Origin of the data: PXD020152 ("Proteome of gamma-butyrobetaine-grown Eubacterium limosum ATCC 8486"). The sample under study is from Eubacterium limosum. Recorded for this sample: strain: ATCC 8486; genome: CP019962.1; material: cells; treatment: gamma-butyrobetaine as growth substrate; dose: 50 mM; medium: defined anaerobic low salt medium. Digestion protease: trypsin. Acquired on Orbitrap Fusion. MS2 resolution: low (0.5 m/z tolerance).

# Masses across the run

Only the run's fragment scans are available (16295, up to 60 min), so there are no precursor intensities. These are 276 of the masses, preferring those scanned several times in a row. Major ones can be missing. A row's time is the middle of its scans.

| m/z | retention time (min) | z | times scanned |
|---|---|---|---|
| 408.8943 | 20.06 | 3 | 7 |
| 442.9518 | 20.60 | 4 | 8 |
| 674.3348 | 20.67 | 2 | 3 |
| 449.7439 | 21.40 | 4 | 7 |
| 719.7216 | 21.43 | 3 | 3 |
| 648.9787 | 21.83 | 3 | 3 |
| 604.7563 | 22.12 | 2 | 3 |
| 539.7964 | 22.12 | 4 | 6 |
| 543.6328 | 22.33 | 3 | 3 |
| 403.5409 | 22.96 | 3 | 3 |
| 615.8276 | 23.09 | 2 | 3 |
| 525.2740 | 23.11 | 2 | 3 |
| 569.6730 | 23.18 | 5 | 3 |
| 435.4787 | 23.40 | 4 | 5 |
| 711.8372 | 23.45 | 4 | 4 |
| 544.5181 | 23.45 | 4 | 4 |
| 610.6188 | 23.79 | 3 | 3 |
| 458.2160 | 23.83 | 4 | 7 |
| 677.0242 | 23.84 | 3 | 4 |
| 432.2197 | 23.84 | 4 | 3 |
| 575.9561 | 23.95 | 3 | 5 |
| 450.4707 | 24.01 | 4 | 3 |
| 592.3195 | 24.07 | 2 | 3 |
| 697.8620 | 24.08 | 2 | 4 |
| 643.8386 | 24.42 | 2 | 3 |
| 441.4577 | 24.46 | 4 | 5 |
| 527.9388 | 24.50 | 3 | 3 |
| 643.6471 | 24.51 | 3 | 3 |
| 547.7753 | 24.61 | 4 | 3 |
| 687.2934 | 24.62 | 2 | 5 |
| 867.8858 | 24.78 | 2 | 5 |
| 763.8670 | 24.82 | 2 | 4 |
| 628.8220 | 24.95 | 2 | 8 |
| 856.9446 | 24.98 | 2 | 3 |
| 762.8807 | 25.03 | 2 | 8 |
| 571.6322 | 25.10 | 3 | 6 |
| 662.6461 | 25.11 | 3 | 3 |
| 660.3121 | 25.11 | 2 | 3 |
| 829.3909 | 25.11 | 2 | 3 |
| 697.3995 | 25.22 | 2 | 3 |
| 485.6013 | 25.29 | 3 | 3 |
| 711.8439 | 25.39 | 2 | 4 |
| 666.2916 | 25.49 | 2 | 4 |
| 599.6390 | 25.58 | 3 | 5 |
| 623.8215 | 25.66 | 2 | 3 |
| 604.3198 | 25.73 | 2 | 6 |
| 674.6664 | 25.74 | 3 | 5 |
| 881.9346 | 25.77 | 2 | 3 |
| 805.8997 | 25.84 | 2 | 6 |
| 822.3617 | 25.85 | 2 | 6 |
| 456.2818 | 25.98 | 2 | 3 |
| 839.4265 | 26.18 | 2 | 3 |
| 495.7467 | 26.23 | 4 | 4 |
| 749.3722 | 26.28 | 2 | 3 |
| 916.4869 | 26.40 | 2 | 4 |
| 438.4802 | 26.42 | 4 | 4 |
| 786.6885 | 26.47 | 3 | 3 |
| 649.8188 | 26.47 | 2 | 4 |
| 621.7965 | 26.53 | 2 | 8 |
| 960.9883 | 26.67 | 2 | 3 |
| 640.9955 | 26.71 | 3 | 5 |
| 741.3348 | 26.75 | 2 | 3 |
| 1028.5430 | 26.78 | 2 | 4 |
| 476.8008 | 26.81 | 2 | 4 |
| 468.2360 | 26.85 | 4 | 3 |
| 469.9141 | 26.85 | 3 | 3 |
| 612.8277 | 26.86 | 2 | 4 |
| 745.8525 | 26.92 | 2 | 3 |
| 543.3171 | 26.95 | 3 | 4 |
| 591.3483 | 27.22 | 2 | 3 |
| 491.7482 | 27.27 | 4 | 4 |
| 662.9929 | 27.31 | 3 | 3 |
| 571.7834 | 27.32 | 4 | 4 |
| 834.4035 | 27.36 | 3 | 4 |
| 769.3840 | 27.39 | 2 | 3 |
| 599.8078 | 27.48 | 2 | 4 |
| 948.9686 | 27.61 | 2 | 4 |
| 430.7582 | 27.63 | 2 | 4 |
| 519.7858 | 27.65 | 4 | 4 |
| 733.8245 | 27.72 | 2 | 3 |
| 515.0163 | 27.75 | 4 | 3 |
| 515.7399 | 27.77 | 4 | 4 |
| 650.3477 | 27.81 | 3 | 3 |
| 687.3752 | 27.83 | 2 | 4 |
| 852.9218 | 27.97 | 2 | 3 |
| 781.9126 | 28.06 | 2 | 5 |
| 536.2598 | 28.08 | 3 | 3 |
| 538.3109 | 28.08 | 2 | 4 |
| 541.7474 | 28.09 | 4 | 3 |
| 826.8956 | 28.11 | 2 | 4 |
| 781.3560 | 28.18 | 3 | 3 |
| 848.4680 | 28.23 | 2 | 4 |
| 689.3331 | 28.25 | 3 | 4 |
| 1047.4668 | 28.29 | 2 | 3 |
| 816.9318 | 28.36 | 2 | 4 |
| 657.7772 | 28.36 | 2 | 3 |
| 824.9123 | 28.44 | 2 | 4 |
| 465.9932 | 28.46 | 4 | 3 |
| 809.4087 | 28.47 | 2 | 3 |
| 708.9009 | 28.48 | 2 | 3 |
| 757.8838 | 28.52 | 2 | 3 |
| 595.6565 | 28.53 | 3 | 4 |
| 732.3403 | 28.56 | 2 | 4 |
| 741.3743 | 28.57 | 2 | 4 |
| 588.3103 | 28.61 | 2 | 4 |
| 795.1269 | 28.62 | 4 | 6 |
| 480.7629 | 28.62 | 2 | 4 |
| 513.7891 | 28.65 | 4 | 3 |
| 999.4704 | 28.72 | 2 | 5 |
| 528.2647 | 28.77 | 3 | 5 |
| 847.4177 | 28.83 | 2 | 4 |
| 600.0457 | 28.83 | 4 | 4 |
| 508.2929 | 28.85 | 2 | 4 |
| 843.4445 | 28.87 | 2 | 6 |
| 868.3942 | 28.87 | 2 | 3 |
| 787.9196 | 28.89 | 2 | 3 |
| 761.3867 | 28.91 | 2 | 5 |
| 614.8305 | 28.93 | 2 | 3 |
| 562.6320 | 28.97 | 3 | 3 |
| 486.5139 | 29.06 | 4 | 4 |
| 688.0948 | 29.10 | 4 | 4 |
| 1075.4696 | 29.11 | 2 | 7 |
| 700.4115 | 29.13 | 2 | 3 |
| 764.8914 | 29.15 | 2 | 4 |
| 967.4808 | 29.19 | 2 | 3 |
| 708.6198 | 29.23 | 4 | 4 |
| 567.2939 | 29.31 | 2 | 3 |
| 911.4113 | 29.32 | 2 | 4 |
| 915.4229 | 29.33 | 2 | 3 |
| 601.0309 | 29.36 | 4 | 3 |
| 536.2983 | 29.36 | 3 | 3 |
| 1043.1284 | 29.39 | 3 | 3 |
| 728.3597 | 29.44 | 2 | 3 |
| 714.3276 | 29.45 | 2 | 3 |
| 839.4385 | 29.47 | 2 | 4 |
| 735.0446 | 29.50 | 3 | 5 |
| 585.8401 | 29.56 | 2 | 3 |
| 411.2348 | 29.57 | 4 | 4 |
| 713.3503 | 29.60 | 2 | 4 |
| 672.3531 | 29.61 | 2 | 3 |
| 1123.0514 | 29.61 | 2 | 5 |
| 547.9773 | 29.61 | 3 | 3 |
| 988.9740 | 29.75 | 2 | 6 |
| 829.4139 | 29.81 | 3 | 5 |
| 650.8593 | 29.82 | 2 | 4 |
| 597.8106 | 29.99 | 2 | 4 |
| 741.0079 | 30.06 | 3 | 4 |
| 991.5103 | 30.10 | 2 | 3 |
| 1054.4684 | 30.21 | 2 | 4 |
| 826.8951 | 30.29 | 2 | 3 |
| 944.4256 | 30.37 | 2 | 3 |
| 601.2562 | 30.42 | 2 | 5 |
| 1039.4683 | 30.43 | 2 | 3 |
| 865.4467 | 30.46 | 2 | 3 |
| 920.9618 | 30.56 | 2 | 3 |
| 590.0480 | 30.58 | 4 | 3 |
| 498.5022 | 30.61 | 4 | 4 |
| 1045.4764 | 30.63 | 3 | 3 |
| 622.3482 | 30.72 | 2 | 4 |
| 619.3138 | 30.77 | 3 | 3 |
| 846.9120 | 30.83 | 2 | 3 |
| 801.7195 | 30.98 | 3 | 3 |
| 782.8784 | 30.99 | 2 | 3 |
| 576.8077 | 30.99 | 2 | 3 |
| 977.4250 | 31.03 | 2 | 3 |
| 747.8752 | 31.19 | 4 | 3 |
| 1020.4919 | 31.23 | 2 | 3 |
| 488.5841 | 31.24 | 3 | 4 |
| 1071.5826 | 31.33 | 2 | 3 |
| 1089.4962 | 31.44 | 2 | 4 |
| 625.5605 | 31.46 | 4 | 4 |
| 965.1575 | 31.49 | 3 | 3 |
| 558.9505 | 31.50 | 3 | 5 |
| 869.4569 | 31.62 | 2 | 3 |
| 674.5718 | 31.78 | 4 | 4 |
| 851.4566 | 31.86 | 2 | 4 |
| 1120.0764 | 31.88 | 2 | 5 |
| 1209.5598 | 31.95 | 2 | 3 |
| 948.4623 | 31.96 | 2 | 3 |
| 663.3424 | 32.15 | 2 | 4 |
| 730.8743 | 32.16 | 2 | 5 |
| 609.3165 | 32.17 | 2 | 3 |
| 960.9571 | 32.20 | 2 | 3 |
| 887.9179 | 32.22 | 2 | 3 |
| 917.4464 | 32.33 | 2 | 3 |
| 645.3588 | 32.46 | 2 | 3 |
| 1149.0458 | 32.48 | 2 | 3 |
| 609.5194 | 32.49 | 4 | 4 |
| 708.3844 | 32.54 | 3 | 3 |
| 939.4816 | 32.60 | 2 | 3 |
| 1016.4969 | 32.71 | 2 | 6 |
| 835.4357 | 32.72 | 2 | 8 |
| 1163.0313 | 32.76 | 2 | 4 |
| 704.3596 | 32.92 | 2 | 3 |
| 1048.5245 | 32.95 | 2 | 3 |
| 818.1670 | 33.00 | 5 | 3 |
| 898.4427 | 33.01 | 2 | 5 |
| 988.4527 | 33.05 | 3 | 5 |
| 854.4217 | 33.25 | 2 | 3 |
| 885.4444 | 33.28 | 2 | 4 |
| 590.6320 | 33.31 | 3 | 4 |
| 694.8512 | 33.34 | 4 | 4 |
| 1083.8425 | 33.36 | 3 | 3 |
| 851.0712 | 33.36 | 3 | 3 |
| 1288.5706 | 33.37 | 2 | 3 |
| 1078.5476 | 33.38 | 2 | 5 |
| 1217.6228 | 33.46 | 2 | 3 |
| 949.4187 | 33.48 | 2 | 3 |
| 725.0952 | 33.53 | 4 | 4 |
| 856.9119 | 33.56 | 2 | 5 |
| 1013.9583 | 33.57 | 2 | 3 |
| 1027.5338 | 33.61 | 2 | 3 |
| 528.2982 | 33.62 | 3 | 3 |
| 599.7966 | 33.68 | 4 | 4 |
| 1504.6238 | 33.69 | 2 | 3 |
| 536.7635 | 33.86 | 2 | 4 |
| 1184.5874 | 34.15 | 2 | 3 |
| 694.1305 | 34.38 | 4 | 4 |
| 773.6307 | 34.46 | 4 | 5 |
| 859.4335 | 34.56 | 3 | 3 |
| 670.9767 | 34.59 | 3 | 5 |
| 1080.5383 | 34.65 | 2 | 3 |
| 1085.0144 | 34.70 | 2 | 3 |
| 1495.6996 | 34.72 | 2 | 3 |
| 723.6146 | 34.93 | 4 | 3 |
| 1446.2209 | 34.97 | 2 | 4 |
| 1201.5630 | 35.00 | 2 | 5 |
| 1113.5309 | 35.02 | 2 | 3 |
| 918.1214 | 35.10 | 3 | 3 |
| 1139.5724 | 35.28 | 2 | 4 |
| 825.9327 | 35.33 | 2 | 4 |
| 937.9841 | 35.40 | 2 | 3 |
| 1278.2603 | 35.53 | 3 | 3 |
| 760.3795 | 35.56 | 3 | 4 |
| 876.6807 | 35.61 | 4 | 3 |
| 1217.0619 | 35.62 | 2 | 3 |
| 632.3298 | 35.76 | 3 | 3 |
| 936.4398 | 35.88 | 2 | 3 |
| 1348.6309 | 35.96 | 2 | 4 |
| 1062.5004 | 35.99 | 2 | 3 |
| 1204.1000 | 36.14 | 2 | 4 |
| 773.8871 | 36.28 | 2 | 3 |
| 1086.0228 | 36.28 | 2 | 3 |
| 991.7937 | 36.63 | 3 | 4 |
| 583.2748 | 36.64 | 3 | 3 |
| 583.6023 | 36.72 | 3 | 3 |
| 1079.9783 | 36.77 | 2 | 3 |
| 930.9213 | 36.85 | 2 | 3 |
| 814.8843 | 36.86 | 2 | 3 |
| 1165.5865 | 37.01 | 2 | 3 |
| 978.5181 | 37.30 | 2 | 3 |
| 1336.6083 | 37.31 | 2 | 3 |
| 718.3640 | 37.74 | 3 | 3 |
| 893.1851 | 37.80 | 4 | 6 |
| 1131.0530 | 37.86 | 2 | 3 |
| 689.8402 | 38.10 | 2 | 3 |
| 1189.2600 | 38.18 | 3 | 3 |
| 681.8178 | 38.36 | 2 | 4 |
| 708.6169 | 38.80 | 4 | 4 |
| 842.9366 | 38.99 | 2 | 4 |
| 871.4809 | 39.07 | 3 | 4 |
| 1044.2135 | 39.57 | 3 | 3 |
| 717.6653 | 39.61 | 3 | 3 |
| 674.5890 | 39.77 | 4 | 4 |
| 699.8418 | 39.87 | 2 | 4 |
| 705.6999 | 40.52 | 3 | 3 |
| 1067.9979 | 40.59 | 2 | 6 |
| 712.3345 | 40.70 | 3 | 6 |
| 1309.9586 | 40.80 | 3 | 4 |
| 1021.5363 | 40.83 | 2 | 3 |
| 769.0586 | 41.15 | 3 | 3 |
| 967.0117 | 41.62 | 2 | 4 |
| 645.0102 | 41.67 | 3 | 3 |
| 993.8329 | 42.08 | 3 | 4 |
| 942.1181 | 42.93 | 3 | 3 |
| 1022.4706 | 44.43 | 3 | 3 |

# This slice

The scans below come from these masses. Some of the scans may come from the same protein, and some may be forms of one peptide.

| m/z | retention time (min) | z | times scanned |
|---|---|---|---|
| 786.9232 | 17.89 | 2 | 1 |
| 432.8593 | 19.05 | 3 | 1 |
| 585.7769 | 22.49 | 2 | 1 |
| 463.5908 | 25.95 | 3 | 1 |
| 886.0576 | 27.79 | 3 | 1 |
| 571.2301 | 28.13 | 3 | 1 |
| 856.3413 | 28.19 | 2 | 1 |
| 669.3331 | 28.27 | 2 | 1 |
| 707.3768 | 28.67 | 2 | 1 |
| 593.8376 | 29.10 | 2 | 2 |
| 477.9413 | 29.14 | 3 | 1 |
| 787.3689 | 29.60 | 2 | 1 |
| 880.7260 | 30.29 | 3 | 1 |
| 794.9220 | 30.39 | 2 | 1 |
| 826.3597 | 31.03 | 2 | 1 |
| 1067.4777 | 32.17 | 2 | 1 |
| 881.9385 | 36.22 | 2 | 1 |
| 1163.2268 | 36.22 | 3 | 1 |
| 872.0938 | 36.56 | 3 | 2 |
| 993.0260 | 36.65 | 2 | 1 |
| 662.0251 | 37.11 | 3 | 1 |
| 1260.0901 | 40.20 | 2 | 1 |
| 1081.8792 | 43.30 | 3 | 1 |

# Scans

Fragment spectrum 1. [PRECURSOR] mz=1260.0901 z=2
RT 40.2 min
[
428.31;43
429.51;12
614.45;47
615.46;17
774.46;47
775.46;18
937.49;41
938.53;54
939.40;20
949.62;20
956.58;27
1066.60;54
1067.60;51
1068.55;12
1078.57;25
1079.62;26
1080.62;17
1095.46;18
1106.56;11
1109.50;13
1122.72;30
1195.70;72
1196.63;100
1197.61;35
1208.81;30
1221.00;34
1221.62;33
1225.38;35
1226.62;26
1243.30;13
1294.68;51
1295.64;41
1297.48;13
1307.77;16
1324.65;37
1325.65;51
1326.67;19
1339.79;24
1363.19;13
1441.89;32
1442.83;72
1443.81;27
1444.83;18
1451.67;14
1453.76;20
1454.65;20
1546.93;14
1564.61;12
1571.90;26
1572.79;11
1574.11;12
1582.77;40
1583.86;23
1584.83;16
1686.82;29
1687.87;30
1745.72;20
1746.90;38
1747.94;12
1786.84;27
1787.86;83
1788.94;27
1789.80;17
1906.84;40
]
Call: LYIEDVTDEFVEEYC[Carbamidomethyl]WPALK - 99%
Source protein: Argininosuccinate synthase (argG, A0A1H0N1J3)
Fragment ions: 428.31 (y4), 614.45 (y5), 774.46 (y6), 937.49 (y7), 1066.60 (y8), 1195.70 (y9), 1294.68 (y10), 1441.89 (y11), 1786.84 (y14), 949.62 (b8), 1078.57 (b9), 1324.65 (b11), 1453.76 (b12), 1582.77 (b13), 1745.72 (b14), 429.51 (y4 13C), 615.46 (y5 13C), 775.46 (y6 13C), 1295.64 (y10 13C), 1454.65 (b12 13C), 1583.86 (b13 13C)

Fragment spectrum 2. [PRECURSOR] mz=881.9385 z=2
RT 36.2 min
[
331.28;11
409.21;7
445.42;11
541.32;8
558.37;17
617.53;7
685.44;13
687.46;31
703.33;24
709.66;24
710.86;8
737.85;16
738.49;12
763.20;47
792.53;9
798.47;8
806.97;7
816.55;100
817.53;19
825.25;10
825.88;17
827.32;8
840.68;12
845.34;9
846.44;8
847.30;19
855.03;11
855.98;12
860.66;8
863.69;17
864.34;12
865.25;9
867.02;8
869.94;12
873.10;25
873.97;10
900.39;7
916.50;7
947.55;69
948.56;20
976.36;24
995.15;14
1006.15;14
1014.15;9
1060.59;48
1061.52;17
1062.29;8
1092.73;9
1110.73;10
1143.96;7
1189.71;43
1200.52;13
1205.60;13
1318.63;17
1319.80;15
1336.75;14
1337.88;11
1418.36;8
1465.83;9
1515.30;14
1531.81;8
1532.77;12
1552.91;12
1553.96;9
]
Call: LPSEFELMEELNVGR - 99%
Source protein: GntR family transcriptional regulator (B2M23_15065, A0AAC9W3Y7)
Fragment ions: 331.28 (y3), 445.42 (y4), 558.37 (y5), 687.46 (y6), 816.55 (y7), 947.55 (y8), 1060.59 (y9), 1189.71 (y10), 1336.75 (y11), 1465.83 (y12), 1552.91 (y13), 703.33 (b6), 1205.60 (b10), 1318.63 (b11), 1531.81 (b13), 541.32 (y5-NH3), 409.21 (b4-H2O), 685.44 (b6-H2O), 873.10 (precursor-H2O++), 817.53 (y7 13C), 948.56 (y8 13C), 1061.52 (y9 13C), 1319.80 (b11 13C), 1337.88 (y11 13C), 1553.96 (y13 13C)

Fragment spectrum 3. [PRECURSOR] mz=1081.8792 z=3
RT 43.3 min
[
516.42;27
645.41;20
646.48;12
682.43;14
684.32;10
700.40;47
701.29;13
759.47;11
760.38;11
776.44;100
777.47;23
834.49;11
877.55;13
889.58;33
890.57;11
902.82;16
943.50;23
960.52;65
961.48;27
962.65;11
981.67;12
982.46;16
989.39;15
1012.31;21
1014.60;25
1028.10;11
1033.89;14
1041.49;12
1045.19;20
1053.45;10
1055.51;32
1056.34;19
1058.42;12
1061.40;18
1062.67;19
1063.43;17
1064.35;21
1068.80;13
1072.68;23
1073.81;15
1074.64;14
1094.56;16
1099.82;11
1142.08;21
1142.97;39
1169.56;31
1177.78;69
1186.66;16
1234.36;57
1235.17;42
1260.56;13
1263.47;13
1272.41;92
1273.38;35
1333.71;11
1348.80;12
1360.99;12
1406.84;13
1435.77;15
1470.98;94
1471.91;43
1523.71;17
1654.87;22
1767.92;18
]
Call: VAGEETIPAIIVEMSDQDSALIAIMENVQR as its M+1 isotope - 85% or VAGEETIPAIIVEMSDQ[Deamidated]DSALIAIMENVQR - 5%
Source protein: Nucleoid occlusion protein (B2M23_03140, A0AAC9QS87)
Fragment ions (best match): 516.42 (y4), 645.41 (y5), 776.44 (y6), 889.58 (y7), 960.52 (y8), 1186.66 (y10), 1272.41 (y23++), 700.40 (b7), 981.67 (b10), 1094.56 (b11), 1142.08 (b22++), 1177.78 (b23++), 1234.36 (b24++), 1470.98 (b28++), 943.50 (y8-NH3), 682.43 (b7-H2O), 1435.77 (b14-H2O), 701.29 (b7 13C), 777.47 (y6 13C), 890.57 (y7 13C), 961.48 (y8 13C)

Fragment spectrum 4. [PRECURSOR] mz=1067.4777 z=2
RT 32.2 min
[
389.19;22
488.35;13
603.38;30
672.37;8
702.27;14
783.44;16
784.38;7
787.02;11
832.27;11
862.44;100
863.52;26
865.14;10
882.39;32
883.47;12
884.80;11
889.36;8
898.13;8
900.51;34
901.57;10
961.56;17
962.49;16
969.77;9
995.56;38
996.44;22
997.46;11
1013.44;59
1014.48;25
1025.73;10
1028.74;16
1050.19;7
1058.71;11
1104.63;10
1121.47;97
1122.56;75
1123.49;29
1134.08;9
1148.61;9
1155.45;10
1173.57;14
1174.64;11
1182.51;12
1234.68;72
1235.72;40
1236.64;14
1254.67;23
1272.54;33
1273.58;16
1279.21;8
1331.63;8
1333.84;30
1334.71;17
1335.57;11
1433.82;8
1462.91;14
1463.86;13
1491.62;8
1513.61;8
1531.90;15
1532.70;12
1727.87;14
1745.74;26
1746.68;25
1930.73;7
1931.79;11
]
Call: ETYDYEVIC[Carbamidomethyl]VC[Carbamidomethyl]VDVGQGK - 99%
Source protein: Argininosuccinate synthase (argG, A0A1H0N1J3)
Fragment ions: 389.19 (y4), 488.35 (y5), 603.38 (y6), 702.27 (y7), 862.44 (y8), 961.56 (y9), 1121.47 (y10), 1234.68 (y11), 1333.84 (y12), 672.37 (b5), 900.51 (b7), 1013.44 (b8), 1173.57 (b9), 1272.54 (b10), 1745.74 (b14), 1930.73 (b16), 783.44 (b6-H2O), 882.39 (b7-H2O), 995.56 (b8-H2O), 1155.45 (b9-H2O), 1513.61 (b12-H2O), 1058.71 (precursor-H2O++), 784.38 (b6-H2O 13C), 863.52 (y8 13C), 883.47 (b7-H2O 13C), 901.57 (b7 13C), 996.44 (b8-H2O 13C), 1014.48 (b8 13C), 1122.56 (y10 13C), 1174.64 (b9 13C), 1235.72 (y11 13C), 1273.58 (b10 13C), 1334.71 (y12 13C), 1746.68 (b14 13C)

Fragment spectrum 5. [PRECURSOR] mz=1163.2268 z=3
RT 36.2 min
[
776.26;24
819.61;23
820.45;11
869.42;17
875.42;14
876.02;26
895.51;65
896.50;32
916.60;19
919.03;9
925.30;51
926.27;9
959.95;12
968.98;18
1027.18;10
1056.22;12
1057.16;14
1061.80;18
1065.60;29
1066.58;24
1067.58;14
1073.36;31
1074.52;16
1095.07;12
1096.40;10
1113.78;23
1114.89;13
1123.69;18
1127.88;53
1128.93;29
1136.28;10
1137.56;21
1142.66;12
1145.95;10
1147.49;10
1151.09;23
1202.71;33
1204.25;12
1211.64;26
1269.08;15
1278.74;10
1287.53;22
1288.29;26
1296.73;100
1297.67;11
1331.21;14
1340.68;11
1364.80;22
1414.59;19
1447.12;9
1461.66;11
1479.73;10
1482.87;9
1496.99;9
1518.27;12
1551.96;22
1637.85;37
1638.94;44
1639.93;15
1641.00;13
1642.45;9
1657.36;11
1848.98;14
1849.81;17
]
Call: GAVGEAFGHYFDIDGN[Deamidated]VVSPSSTIGISIENYNR as its M+1 isotope - 70% or GAVGEAFGHYFDIDGNVVSPSSTIGISIENYNR as its M+2 isotope - 5%
Source protein: Sugar-binding domain-containing protein (PTZ04_14505, A0ABT5UR84), if the peptide is right
Fragment ions (best match): 895.51 (y7), 1065.60 (y9), 1637.85 (y15), 819.61 (y15++), 869.42 (y16++), 1364.80 (b13), 1479.73 (b14), 876.02 (b17++), 925.30 (b18++), 968.98 (b19++), 1211.64 (b24++), 1296.73 (b26++), 1518.27 (b30++), 916.60 (b18-H2O++), 1202.71 (b24-H2O++), 1331.21 (y24++ or b27-H2O++), 1461.66 (b14-H2O or b29++), 896.50 (y7 13C), 1066.58 (y9 13C), 1638.94 (y15 13C)

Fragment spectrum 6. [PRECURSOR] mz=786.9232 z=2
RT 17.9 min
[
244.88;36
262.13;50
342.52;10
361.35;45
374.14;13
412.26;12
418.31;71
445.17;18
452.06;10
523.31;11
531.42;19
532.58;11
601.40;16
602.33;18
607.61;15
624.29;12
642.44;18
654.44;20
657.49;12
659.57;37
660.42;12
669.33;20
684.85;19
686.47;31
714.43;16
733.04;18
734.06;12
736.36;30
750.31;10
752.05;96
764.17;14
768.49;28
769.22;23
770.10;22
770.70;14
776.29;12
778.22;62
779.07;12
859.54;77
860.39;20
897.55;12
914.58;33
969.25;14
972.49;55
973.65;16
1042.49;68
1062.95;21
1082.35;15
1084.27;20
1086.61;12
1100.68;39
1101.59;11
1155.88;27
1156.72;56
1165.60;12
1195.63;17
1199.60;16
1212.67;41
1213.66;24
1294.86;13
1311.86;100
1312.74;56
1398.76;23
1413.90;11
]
Call: LMEVQLAEQLGVSR - 99%
Source protein: GntR family transcriptional regulator (PTZ04_16960, A0ABT5UVG1)
Fragment ions: 262.13 (y2), 361.35 (y3), 418.31 (y4), 531.42 (y5), 659.57 (y6), 859.54 (y8), 972.49 (y9), 1100.68 (y10), 1199.60 (y11), 374.14 (b3), 601.40 (b5), 714.43 (b6), 914.58 (b8), 1042.49 (b9), 1212.67 (b11), 1311.86 (b12), 1398.76 (b13), 642.44 (y6-NH3), 768.49 (b7-NH3), 897.55 (b8-NH3), 1195.63 (b11-NH3), 1294.86 (b12-NH3), 445.17 (a4), 686.47 (a6), 778.22 (precursor-H2O++), 660.42 (y6 13C), 860.39 (y8 13C), 973.65 (y9 13C), 1101.59 (y10 13C), 1213.66 (b11 13C), 1312.74 (b12 13C)

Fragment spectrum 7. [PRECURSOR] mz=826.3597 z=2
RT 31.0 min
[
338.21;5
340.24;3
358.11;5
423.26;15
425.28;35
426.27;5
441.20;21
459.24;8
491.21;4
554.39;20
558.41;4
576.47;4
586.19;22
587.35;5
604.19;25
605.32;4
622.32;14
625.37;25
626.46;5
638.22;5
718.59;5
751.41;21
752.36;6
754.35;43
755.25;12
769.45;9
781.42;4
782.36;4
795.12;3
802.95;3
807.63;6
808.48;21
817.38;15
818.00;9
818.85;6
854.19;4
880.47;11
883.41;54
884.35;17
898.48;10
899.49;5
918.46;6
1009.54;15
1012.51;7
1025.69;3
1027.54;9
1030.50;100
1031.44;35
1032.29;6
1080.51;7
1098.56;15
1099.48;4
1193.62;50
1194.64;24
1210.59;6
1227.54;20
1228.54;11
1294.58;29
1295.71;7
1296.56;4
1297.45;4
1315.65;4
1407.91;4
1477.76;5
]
Call: EDLTYFEEAESYR - 99%
Source protein: Nucleoid occlusion protein (B2M23_03140, A0AAC9QS87)
Fragment ions: 338.21 (y2), 425.28 (y3), 554.39 (y4), 625.37 (y5), 754.35 (y6), 883.41 (y7), 1030.50 (y8), 1193.62 (y9), 1294.58 (y10), 358.11 (b3), 459.24 (b4), 622.32 (b5), 769.45 (b6), 898.48 (b7), 1027.54 (b8), 1098.56 (b9), 1227.54 (b10), 1477.76 (b12), 1012.51 (y8-H2O), 340.24 (b3-H2O), 441.20 (b4-H2O), 604.19 (b5-H2O), 751.41 (b6-H2O), 880.47 (b7-H2O), 1009.54 (b8-H2O), 1080.51 (b9-H2O), 817.38 (precursor-H2O++), 426.27 (y3 13C), 626.46 (y5 13C), 752.36 (b6-H2O 13C), 755.25 (y6 13C), 884.35 (y7 13C), 899.49 (b7 13C), 1031.44 (y8 13C), 1099.48 (b9 13C), 1194.64 (y9 13C), 1228.54 (b10 13C), 1295.71 (y10 13C)

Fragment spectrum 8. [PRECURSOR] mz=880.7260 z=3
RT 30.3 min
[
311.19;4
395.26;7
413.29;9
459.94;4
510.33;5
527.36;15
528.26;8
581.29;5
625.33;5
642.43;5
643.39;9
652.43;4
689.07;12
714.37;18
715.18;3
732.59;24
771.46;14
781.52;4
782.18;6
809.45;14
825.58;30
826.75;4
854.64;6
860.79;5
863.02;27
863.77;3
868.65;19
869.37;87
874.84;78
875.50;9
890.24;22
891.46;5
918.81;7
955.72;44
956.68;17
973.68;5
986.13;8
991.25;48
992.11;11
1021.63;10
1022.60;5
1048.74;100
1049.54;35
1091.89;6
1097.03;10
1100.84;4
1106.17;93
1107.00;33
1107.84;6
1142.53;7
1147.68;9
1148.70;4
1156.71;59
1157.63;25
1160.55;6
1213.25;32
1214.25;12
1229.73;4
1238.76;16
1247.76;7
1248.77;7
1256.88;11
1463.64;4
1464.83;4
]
Call: QSLTDDAMESVSVEETHEAGTFEK - 99%
Source protein: Uncharacterized protein (B2M23_17065, A0AAC9QWX6)
Fragment ions: 581.29 (y5), 652.43 (y6), 781.52 (y7), 510.33 (y9++), 689.07 (y12++), 1463.64 (y13), 732.59 (y13++), 782.18 (y14++), 825.58 (y15++), 890.24 (y16++), 955.72 (y17++), 1048.74 (y19++), 1106.17 (y20++), 1156.71 (y21++), 771.46 (y21+++), 1213.25 (y22++), 809.45 (y22+++), 1256.88 (y23++), 1097.03 (y20-H2O++), 1147.68 (y21-H2O++), 311.19 (b3-H2O), 413.29 (b4-NH3), 527.36 (b5-H2O), 643.39 (b6-NH3), 714.37 (b7-NH3), 1160.55 (b11-NH3), 1021.63 (b19-H2O++), 1238.76 (b23-H2O++), 991.25 (y18++ or b9), 874.84 (precursor-H2O+++), 715.18 (b7-NH3 13C), 1464.83 (y13 13C)

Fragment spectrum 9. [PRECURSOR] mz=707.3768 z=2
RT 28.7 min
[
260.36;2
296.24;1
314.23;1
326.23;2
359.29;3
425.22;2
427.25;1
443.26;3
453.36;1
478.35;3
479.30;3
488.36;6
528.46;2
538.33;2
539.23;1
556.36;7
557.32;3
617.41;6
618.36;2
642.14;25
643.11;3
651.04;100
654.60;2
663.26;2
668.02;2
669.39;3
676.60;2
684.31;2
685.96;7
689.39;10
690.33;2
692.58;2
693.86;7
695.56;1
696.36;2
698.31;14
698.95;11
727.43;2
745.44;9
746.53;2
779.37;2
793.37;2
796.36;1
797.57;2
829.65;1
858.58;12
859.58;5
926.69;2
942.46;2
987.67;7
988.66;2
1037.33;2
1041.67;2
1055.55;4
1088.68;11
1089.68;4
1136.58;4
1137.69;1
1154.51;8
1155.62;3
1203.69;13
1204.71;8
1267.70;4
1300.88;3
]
Call: IPDTELQEEVLK - 99%
Source protein: Nucleoid occlusion protein (B2M23_03140, A0AAC9QS87)
Fragment ions: 359.29 (y3), 488.36 (y4), 617.41 (y5), 745.44 (y6), 858.58 (y7), 987.67 (y8), 1088.68 (y9), 1203.69 (y10), 1300.88 (y11), 651.04 (y11++), 556.36 (b5), 669.39 (b6), 1055.55 (b9), 1154.51 (b10), 1267.70 (b11), 642.14 (y11-H2O++), 538.33 (b5-H2O), 1136.58 (b10-H2O), 698.31 (precursor-H2O++), 557.32 (b5 13C), 618.36 (y5 13C), 746.53 (y6 13C), 859.58 (y7 13C), 988.66 (y8 13C), 1089.68 (y9 13C), 1155.62 (b10 13C), 1204.71 (y10 13C)

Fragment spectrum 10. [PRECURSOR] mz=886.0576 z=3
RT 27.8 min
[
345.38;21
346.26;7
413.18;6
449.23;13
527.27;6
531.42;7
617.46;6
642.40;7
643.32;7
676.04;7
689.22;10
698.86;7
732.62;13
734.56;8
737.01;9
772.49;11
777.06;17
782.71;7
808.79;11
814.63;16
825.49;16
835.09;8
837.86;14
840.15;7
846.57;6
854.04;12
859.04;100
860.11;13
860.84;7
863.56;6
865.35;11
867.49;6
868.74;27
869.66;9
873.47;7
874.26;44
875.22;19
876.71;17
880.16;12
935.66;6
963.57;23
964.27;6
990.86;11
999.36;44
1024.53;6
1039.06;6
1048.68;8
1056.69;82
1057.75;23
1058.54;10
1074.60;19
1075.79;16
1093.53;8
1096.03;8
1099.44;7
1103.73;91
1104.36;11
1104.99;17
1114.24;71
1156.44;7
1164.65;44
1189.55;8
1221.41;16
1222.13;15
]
Against scan 8, the neutral mass is about 15.99 Da heavier. Recurring here: scan 8's y12++, y13++ and y15++. Shifted by that mass, divided by the ion's charge: scan 8's y17++ to 963.57, y19++ to 1056.69, y20++ to 1114.24, y21++ to 1164.65, y21+++ to 777.06.
Call: QSLTDDAM[Oxidation]ESVSVEETHEAGTFEK - 90%
Source protein: Uncharacterized protein (B2M23_17065, A0AAC9QWX6)
Fragment ions: 689.22 (y12++), 732.62 (y13++), 825.49 (y15++), 963.57 (y17++), 999.36 (y18++), 1056.69 (y19++), 1114.24 (y20++), 1164.65 (y21++), 777.06 (y21+++), 1221.41 (y22++), 814.63 (y22+++), 1104.99 (y20-H2O++), 413.18 (b4-NH3), 527.27 (b5-H2O), 642.40 (b6-H2O), 860.84 (b16-H2O++), 880.16 (precursor-H2O+++)

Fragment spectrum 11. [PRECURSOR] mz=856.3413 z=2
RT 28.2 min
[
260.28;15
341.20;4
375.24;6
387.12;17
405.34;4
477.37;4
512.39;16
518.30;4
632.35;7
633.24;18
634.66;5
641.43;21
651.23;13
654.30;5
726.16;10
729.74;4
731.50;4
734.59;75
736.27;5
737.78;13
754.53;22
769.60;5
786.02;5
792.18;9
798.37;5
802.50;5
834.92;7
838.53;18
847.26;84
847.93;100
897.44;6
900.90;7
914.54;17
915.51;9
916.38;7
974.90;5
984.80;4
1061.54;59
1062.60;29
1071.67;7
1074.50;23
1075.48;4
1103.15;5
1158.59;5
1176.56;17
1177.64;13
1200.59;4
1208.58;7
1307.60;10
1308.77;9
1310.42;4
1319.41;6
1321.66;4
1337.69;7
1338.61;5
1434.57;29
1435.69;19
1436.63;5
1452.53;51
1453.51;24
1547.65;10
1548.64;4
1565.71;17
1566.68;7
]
Call: EDC[Carbamidomethyl]MDFC[Carbamidomethyl]IEHDIK - 99%
Source protein: Argininosuccinate synthase (argG, A0A1H0N1J3)
Fragment ions: 260.28 (y2), 375.24 (y3), 512.39 (y4), 641.43 (y5), 754.53 (y6), 914.54 (y7), 1061.54 (y8), 1176.56 (y9), 1307.60 (y10), 654.30 (y10++), 734.59 (y11++), 792.18 (y12++), 651.23 (b5), 798.37 (b6), 1200.59 (b9), 1452.53 (b11), 897.44 (y7-NH3), 1158.59 (y9-H2O), 387.12 (b3-H2O), 518.30 (b4-H2O), 633.24 (b5-H2O), 1319.41 (b10-H2O), 1434.57 (b11-H2O), 1547.65 (b12-H2O), 1565.71 (b12 or y12-NH3), 847.26 (precursor-H2O++), 915.51 (y7 13C), 1062.60 (y8 13C), 1177.64 (y9 13C), 1308.77 (y10 13C), 1435.69 (b11-H2O 13C), 1453.51 (b11 13C)

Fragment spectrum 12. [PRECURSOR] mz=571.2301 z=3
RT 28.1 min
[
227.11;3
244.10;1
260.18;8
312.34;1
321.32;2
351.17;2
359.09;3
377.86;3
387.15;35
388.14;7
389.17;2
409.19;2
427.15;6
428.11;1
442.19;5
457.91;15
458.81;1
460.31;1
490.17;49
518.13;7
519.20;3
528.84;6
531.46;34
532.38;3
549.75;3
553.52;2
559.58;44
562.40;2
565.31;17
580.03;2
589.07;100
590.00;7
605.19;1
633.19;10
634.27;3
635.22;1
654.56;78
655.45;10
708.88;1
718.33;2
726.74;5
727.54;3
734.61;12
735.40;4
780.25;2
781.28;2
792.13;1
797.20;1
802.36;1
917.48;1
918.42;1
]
Same neutral mass as scan 11, at another charge and at about the same time. The peaks in common include that scan's y2, y10++ and y11++.
Call: EDC[Carbamidomethyl]MDFC[Carbamidomethyl]IEHDIK - 99%
Source protein: Argininosuccinate synthase (argG, A0A1H0N1J3)
Fragment ions: 260.18 (y2), 377.86 (y6++), 457.91 (y7++), 531.46 (y8++), 589.07 (y9++), 654.56 (y10++), 734.61 (y11++), 490.17 (y11+++), 726.74 (b11++), 227.11 (b2-H2O), 518.13 (b4-H2O), 633.19 (b5-H2O), 780.25 (b6-H2O), 387.15 (b3-H2O or y9-H2O+++), 565.31 (precursor-H2O+++), 519.20 (b4-H2O 13C), 634.27 (b5-H2O 13C)

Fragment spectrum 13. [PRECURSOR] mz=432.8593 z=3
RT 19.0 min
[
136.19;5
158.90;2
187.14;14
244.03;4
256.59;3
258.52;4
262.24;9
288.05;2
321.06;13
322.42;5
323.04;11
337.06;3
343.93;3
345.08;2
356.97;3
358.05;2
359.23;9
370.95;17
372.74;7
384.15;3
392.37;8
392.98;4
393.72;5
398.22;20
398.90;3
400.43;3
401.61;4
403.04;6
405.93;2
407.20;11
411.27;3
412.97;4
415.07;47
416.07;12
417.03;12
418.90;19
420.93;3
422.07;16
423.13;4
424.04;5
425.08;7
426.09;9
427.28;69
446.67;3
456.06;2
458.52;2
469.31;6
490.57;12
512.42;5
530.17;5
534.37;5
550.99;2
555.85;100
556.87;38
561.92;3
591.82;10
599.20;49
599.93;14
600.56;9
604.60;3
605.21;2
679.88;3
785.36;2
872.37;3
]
Call: VSMSHDQSYSR - 99%
Source protein: Argininosuccinate synthase (argG, A0A1H0N1J3)
Fragment ions: 262.24 (y2), 512.42 (y4), 321.06 (y5++), 446.67 (y7++), 490.57 (y8++), 555.85 (y9++), 370.95 (y9+++), 599.20 (y10++), 187.14 (b2), 785.36 (b7), 872.37 (b8), 561.92 (b10++), 407.20 (y3-H2O), 427.28 (precursor-H2O+++), 136.19 (immonium Y)

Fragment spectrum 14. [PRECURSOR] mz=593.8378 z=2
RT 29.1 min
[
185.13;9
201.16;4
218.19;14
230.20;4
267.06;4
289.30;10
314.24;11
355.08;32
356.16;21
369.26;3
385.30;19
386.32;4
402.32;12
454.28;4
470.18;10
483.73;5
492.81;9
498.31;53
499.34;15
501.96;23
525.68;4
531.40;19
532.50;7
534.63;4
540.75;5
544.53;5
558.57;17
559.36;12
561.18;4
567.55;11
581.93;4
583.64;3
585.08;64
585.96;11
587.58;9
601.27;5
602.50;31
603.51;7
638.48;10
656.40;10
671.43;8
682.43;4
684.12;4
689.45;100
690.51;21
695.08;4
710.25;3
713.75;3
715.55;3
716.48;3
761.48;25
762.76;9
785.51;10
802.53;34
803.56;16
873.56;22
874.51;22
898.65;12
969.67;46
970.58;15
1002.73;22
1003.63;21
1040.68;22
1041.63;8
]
Call: ALEALSAELAAK - 99%
Source protein: GntR family transcriptional regulator (PTZ04_16960, A0ABT5UVG1)
Fragment ions: 218.19 (y2), 289.30 (y3), 402.32 (y4), 531.40 (y5), 602.50 (y6), 689.45 (y7), 802.53 (y8), 873.56 (y9), 1002.73 (y10), 501.96 (y10++), 558.57 (y11++), 185.13 (b2), 314.24 (b3), 385.30 (b4), 498.31 (b5), 656.40 (b7), 785.51 (b8), 898.65 (b9), 969.67 (b10), 1040.68 (b11), 201.16 (y2-NH3), 671.43 (y7-H2O), 638.48 (b7-H2O), 585.08 (precursor-H2O++), 386.32 (b4 13C), 499.34 (b5 13C), 532.50 (y5 13C), 603.51 (y6 13C), 690.51 (y7 13C), 803.56 (y8 13C), 970.58 (b10 13C), 1041.63 (b11 13C)

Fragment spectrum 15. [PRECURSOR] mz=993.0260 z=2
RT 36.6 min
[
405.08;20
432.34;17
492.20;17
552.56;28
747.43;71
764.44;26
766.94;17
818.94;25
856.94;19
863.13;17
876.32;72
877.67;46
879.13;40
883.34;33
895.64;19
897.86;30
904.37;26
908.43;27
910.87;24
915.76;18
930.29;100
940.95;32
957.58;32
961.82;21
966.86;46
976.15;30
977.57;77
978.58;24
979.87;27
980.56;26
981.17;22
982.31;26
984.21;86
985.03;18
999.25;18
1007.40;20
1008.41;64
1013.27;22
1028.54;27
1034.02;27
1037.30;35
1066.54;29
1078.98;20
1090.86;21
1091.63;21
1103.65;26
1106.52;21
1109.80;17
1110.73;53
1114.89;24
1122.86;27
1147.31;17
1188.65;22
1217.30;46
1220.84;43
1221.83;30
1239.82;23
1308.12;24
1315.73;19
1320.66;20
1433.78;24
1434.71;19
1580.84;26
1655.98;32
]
Call: LDPLIIETLTENN[Deamidated]LTER - 55% or LDPLIIETLTEN[Deamidated]NLTER - 40%
Source protein: Nucleoid occlusion protein (B2M23_03140, A0AAC9QS87)
Fragment ions (best match): 405.08 (y3), 747.43 (y6), 876.32 (y7), 977.57 (y8), 1320.66 (y11), 1433.78 (y12), 879.13 (y15++), 552.56 (b5), 895.64 (b8), 1008.41 (b9), 1109.80 (b10), 1580.84 (b14), 984.21 (precursor-H2O++), 978.58 (y8 13C), 1434.71 (y12 13C)

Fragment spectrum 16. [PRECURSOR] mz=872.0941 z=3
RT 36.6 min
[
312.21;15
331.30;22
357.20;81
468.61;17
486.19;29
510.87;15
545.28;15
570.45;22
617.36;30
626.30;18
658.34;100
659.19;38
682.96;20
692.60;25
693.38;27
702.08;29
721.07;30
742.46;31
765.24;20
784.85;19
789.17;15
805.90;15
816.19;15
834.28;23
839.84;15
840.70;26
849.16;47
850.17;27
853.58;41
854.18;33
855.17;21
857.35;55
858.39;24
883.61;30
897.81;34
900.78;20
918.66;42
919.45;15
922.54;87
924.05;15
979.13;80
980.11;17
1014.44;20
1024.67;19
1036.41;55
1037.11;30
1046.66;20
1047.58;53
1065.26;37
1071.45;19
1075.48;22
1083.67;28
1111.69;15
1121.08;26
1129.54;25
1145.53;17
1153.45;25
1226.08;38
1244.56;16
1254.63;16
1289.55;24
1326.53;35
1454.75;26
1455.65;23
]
Call: TLEEAPDTPEEIEIEFLN[Deamidated]GEPIK - 95%
Source protein: Argininosuccinate synthase (argG, A0A1H0N1J3)
Fragment ions: 357.20 (y3), 486.19 (y4), 658.34 (y6), 918.66 (y8), 1047.58 (y9), 1289.55 (y11), 702.08 (y12++), 1071.45 (y19++), 857.35 (b8), 1454.75 (b13), 784.85 (b14++), 849.16 (b15++), 922.54 (b16++), 979.13 (b17++), 1065.26 (b19++), 1129.54 (b20++), 839.84 (b15-H2O++), 1036.41 (b18++ or y18++), 659.19 (y6 13C), 858.39 (b8 13C), 1455.65 (b13 13C)

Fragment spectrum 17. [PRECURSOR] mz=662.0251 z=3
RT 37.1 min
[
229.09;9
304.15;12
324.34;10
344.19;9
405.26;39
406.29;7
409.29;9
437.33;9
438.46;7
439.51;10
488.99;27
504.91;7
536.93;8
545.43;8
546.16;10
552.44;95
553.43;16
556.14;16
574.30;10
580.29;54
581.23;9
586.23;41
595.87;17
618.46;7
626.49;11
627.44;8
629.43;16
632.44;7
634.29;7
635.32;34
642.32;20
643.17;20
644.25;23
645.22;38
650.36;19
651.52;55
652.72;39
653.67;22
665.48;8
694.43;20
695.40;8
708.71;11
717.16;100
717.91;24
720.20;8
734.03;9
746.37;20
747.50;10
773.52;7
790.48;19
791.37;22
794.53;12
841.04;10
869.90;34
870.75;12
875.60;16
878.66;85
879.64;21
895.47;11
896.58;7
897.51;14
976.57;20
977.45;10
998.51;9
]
Call: LDPLIIETLTENNLTER - 99%
Source protein: Nucleoid occlusion protein (B2M23_03140, A0AAC9QS87)
Fragment ions: 304.15 (y2), 405.26 (y3), 632.44 (y5), 746.37 (y6), 875.60 (y7), 976.57 (y8), 488.99 (y8++), 545.43 (y9++), 595.87 (y10++), 717.16 (y12++), 773.52 (y13++), 878.66 (y15++), 229.09 (b2), 552.44 (b5), 665.48 (b6), 794.53 (b7), 895.47 (b8), 504.91 (b9++), 734.03 (b13++), 790.48 (b14++), 841.04 (b15++), 439.51 (b4 or b8-H2O++), 406.29 (y3 13C), 553.43 (b5 13C), 747.50 (y6 13C), 977.45 (y8 13C)

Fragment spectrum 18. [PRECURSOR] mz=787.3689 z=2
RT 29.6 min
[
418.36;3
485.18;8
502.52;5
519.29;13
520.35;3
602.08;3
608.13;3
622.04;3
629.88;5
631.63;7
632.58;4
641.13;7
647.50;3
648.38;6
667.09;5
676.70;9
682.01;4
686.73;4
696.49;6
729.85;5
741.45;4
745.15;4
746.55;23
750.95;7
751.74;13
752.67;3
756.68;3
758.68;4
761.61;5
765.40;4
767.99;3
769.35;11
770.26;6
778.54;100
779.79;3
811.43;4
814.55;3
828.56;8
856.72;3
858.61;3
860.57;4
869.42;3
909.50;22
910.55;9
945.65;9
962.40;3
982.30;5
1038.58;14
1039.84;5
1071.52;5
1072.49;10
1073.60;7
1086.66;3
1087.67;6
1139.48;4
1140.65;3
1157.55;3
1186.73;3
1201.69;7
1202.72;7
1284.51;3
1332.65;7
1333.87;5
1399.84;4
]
Call: QLMEYYNLTQDR - 99%
Source protein: Nucleoid occlusion protein (B2M23_03140, A0AAC9QS87)
Fragment ions: 418.36 (y3), 519.29 (y4), 746.55 (y6), 909.50 (y7), 1072.49 (y8), 1201.69 (y9), 1332.65 (y10), 828.56 (b6), 1284.51 (b10), 1399.84 (b11), 485.18 (b4-NH3), 648.38 (b5-NH3), 811.43 (b6-NH3), 1038.58 (b8-NH3), 1139.48 (b9-NH3), 778.54 (precursor-H2O++), 520.35 (y4 13C), 910.55 (y7 13C), 1073.60 (y8 13C), 1140.65 (b9-NH3 13C)

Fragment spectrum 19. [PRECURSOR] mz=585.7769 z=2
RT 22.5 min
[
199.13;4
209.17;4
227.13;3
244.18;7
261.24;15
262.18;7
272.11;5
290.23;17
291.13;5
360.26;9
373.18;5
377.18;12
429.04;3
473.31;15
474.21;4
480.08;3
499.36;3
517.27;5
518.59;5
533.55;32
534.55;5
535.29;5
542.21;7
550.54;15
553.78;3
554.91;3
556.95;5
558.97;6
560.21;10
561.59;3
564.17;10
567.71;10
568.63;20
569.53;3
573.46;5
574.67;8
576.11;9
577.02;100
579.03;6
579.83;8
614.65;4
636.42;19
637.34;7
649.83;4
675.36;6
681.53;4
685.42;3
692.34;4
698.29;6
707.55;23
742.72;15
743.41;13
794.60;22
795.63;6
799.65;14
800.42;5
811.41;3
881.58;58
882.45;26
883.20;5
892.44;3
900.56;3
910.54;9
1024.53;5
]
Call: C[Carbamidomethyl]ESSAYLVNK - 99%
Source protein: CooT family nickel-binding protein (B2M23_08420, A0A0U3EK72)
Fragment ions: 261.24 (y2), 360.26 (y3), 473.31 (y4), 636.42 (y5), 707.55 (y6), 794.60 (y7), 881.58 (y8), 290.23 (b2), 377.18 (b3), 535.29 (b5), 698.29 (b6), 811.41 (b7), 910.54 (b8), 1024.53 (b9), 244.18 (y2-NH3), 272.11 (b2-H2O), 517.27 (b5-H2O), 892.44 (b8-H2O), 577.02 (precursor-H2O++), 474.21 (y4 13C), 637.34 (y5 13C), 795.63 (y7 13C), 882.45 (y8 13C)

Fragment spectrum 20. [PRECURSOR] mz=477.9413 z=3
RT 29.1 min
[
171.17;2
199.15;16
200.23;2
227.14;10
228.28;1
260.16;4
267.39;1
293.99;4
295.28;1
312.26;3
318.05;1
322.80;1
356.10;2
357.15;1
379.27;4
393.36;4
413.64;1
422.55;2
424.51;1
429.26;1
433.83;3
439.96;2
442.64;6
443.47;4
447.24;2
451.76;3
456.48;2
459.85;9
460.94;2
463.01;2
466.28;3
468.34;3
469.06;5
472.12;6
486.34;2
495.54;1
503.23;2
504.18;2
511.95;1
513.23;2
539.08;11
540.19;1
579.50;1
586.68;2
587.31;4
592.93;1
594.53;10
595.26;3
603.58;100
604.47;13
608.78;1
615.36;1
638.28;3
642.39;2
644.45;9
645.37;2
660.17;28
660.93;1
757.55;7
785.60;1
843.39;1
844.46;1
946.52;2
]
Call: LLEALKDYPEIK - 99%
Source protein: Sugar-binding domain-containing protein (PTZ04_14505, A0ABT5UR84)
Fragment ions: 260.16 (y2), 539.08 (y9++), 603.58 (y10++), 660.17 (y11++), 227.14 (b2), 356.10 (b3), 946.52 (b8), 468.34 (y4-H2O), 594.53 (y10-H2O++), 199.15 (a2), 472.12 (precursor-H2O+++)

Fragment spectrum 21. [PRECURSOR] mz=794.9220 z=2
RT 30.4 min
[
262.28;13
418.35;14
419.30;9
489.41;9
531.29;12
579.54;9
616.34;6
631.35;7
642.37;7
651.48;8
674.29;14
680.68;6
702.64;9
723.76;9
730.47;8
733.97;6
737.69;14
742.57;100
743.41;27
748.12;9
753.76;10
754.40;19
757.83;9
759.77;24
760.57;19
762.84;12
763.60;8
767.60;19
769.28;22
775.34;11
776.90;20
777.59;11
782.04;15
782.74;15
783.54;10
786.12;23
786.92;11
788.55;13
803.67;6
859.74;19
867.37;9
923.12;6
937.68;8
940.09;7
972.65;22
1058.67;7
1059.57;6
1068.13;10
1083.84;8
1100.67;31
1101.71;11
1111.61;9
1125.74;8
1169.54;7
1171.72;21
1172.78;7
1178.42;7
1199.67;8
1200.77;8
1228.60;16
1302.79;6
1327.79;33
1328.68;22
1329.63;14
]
Against scan 6, this peptide measures about 16.00 Da heavier. Shared peaks include scan 6's y2, y4, y5, y9, y10 and y11. Moved by the same mass: scan 6's b6 to 730.47, b9 to 1058.67, b11 to 1228.60, b12 to 1327.79.
Call: LM[Oxidation]EVQLAEQLGVSR - 99%
Source protein: GntR family transcriptional regulator (PTZ04_16960, A0ABT5UVG1)
Fragment ions: 262.28 (y2), 418.35 (y4), 531.29 (y5), 788.55 (y7), 972.65 (y9), 1100.67 (y10), 1199.67 (y11), 489.41 (b4), 730.47 (b6), 1058.67 (b9), 1171.72 (b10), 1228.60 (b11), 1327.79 (b12), 642.37 (y6-NH3), 786.12 (precursor-H2O++), 1101.71 (y10 13C), 1172.78 (b10 13C), 1328.68 (b12 13C)

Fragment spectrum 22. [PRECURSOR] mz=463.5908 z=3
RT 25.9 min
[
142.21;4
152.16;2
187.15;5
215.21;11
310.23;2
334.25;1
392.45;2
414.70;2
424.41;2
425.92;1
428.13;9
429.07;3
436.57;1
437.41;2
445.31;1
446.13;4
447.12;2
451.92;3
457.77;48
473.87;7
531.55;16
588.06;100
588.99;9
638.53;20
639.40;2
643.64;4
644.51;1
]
Call: LTLDVSSC[Carbamidomethyl]KPLR - 90%
Source protein: GntR family transcriptional regulator (PTZ04_16960, A0ABT5UVG1)
Fragment ions: 424.41 (y7++), 473.87 (y8++), 531.55 (y9++), 588.06 (y10++), 638.53 (y11++), 215.21 (b2), 187.15 (a2), 457.77 (precursor-H2O+++)

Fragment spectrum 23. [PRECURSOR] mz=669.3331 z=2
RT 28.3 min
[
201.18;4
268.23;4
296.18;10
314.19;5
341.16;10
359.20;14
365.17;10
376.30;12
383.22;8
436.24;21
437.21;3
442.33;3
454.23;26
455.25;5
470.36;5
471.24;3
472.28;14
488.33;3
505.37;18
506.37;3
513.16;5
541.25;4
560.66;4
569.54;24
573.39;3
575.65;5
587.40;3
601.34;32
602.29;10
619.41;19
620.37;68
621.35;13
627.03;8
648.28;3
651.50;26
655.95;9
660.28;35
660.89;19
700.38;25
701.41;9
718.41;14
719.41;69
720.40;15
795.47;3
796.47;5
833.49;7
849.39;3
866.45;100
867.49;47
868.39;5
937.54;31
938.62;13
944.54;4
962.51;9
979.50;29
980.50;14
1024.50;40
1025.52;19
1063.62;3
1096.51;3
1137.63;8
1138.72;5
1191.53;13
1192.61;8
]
Call: EALSAFVDETQK - 99%
Source protein: Argininosuccinate synthase (argG, A0A1H0N1J3)
Fragment ions: 376.30 (y3), 505.37 (y4), 620.37 (y5), 719.41 (y6), 866.45 (y7), 937.54 (y8), 1024.50 (y9), 1137.63 (y10), 569.54 (y10++), 201.18 (b2), 314.19 (b3), 472.28 (b5), 619.41 (b6), 718.41 (b7), 833.49 (b8), 962.51 (b9), 1063.62 (b10), 1191.53 (b11), 359.20 (y3-NH3), 488.33 (y4-NH3), 849.39 (y7-NH3), 296.18 (b3-H2O), 383.22 (b4-H2O), 454.23 (b5-H2O), 601.34 (b6-H2O), 700.38 (b7-H2O), 944.54 (b9-H2O), 660.28 (precursor-H2O++), 506.37 (y4 13C), 621.35 (y5 13C), 720.40 (y6 13C), 867.49 (y7 13C), 938.62 (y8 13C), 1025.52 (y9 13C), 1138.72 (y10 13C), 1192.61 (b11 13C)

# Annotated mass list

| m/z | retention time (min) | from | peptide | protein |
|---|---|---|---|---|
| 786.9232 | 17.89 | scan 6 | LMEVQLAEQLGVSR | GntR family transcriptional regulator (A0ABT5UVG1) |
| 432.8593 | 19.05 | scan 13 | VSMSHDQSYSR | argG |
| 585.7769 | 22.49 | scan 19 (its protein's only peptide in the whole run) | C[Carbamidomethyl]ESSAYLVNK | CooT family nickel-binding protein (A0A0U3EK72) (rests on one peptide) |
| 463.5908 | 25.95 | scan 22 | LTLDVSSC[Carbamidomethyl]KPLR | GntR family transcriptional regulator (A0ABT5UVG1) |
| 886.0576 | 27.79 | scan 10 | QSLTDDAM[Oxidation]ESVSVEETHEAGTFEK | Uncharacterized protein (A0AAC9QWX6) |
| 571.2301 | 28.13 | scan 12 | EDC[Carbamidomethyl]MDFC[Carbamidomethyl]IEHDIK | argG |
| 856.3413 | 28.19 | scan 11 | EDC[Carbamidomethyl]MDFC[Carbamidomethyl]IEHDIK | argG |
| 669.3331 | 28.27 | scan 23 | EALSAFVDETQK | argG |
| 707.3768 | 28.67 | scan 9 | IPDTELQEEVLK | Nucleoid occlusion protein (A0AAC9QS87) |
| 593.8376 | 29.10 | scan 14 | ALEALSAELAAK | GntR family transcriptional regulator (A0ABT5UVG1) |
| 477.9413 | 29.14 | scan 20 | LLEALKDYPEIK | Sugar-binding domain-containing protein (A0ABT5UR84) |
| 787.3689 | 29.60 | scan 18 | QLMEYYNLTQDR | Nucleoid occlusion protein (A0AAC9QS87) |
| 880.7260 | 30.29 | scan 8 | QSLTDDAMESVSVEETHEAGTFEK | Uncharacterized protein (A0AAC9QWX6) |
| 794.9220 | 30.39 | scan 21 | LM[Oxidation]EVQLAEQLGVSR | GntR family transcriptional regulator (A0ABT5UVG1) |
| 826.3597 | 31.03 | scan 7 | EDLTYFEEAESYR | Nucleoid occlusion protein (A0AAC9QS87) |
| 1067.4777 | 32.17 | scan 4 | ETYDYEVIC[Carbamidomethyl]VC[Carbamidomethyl]VDVGQGK | argG |
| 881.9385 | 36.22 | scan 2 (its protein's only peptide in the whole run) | LPSEFELMEELNVGR | GntR family transcriptional regulator (A0AAC9W3Y7) (rests on one peptide) |
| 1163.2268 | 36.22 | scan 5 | GAVGEAFGHYFDIDGN[Deamidated]VVSPSSTIGISIENYNR as its M+1 isotope (uncertain) | Sugar-binding domain-containing protein (A0ABT5UR84), if the peptide is right |
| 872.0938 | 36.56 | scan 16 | TLEEAPDTPEEIEIEFLN[Deamidated]GEPIK | argG |
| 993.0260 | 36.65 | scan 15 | LDPLIIETLTENN[Deamidated]LTER (site uncertain) | Nucleoid occlusion protein (A0AAC9QS87) |
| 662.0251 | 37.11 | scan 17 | LDPLIIETLTENNLTER | Nucleoid occlusion protein (A0AAC9QS87) |
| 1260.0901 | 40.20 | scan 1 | LYIEDVTDEFVEEYC[Carbamidomethyl]WPALK | argG |
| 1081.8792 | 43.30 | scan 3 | VAGEETIPAIIVEMSDQDSALIAIMENVQR as its M+1 isotope | Nucleoid occlusion protein (A0AAC9QS87) |

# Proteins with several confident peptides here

- Scans 1, 4, 11, 12, 13, 16 and 23: 6 peptides of Argininosuccinate synthase (argG, A0A1H0N1J3). These scans cover residues 25-42, 59-78, 154-177, 209-231 and 324-335 of its 413 residues.
- Scans 3, 7, 9, 15, 17 and 18: 5 peptides of Nucleoid occlusion protein (B2M23_03140, A0AAC9QS87). These scans cover residues 73-127, 148-164 and 172-183 of its 269 residues.
- Scans 6, 14, 21 and 22: 3 peptides of GntR family transcriptional regulator (PTZ04_16960, A0ABT5UVG1). These scans cover residues 10-21, 43-56 and 99-110 of its 226 residues.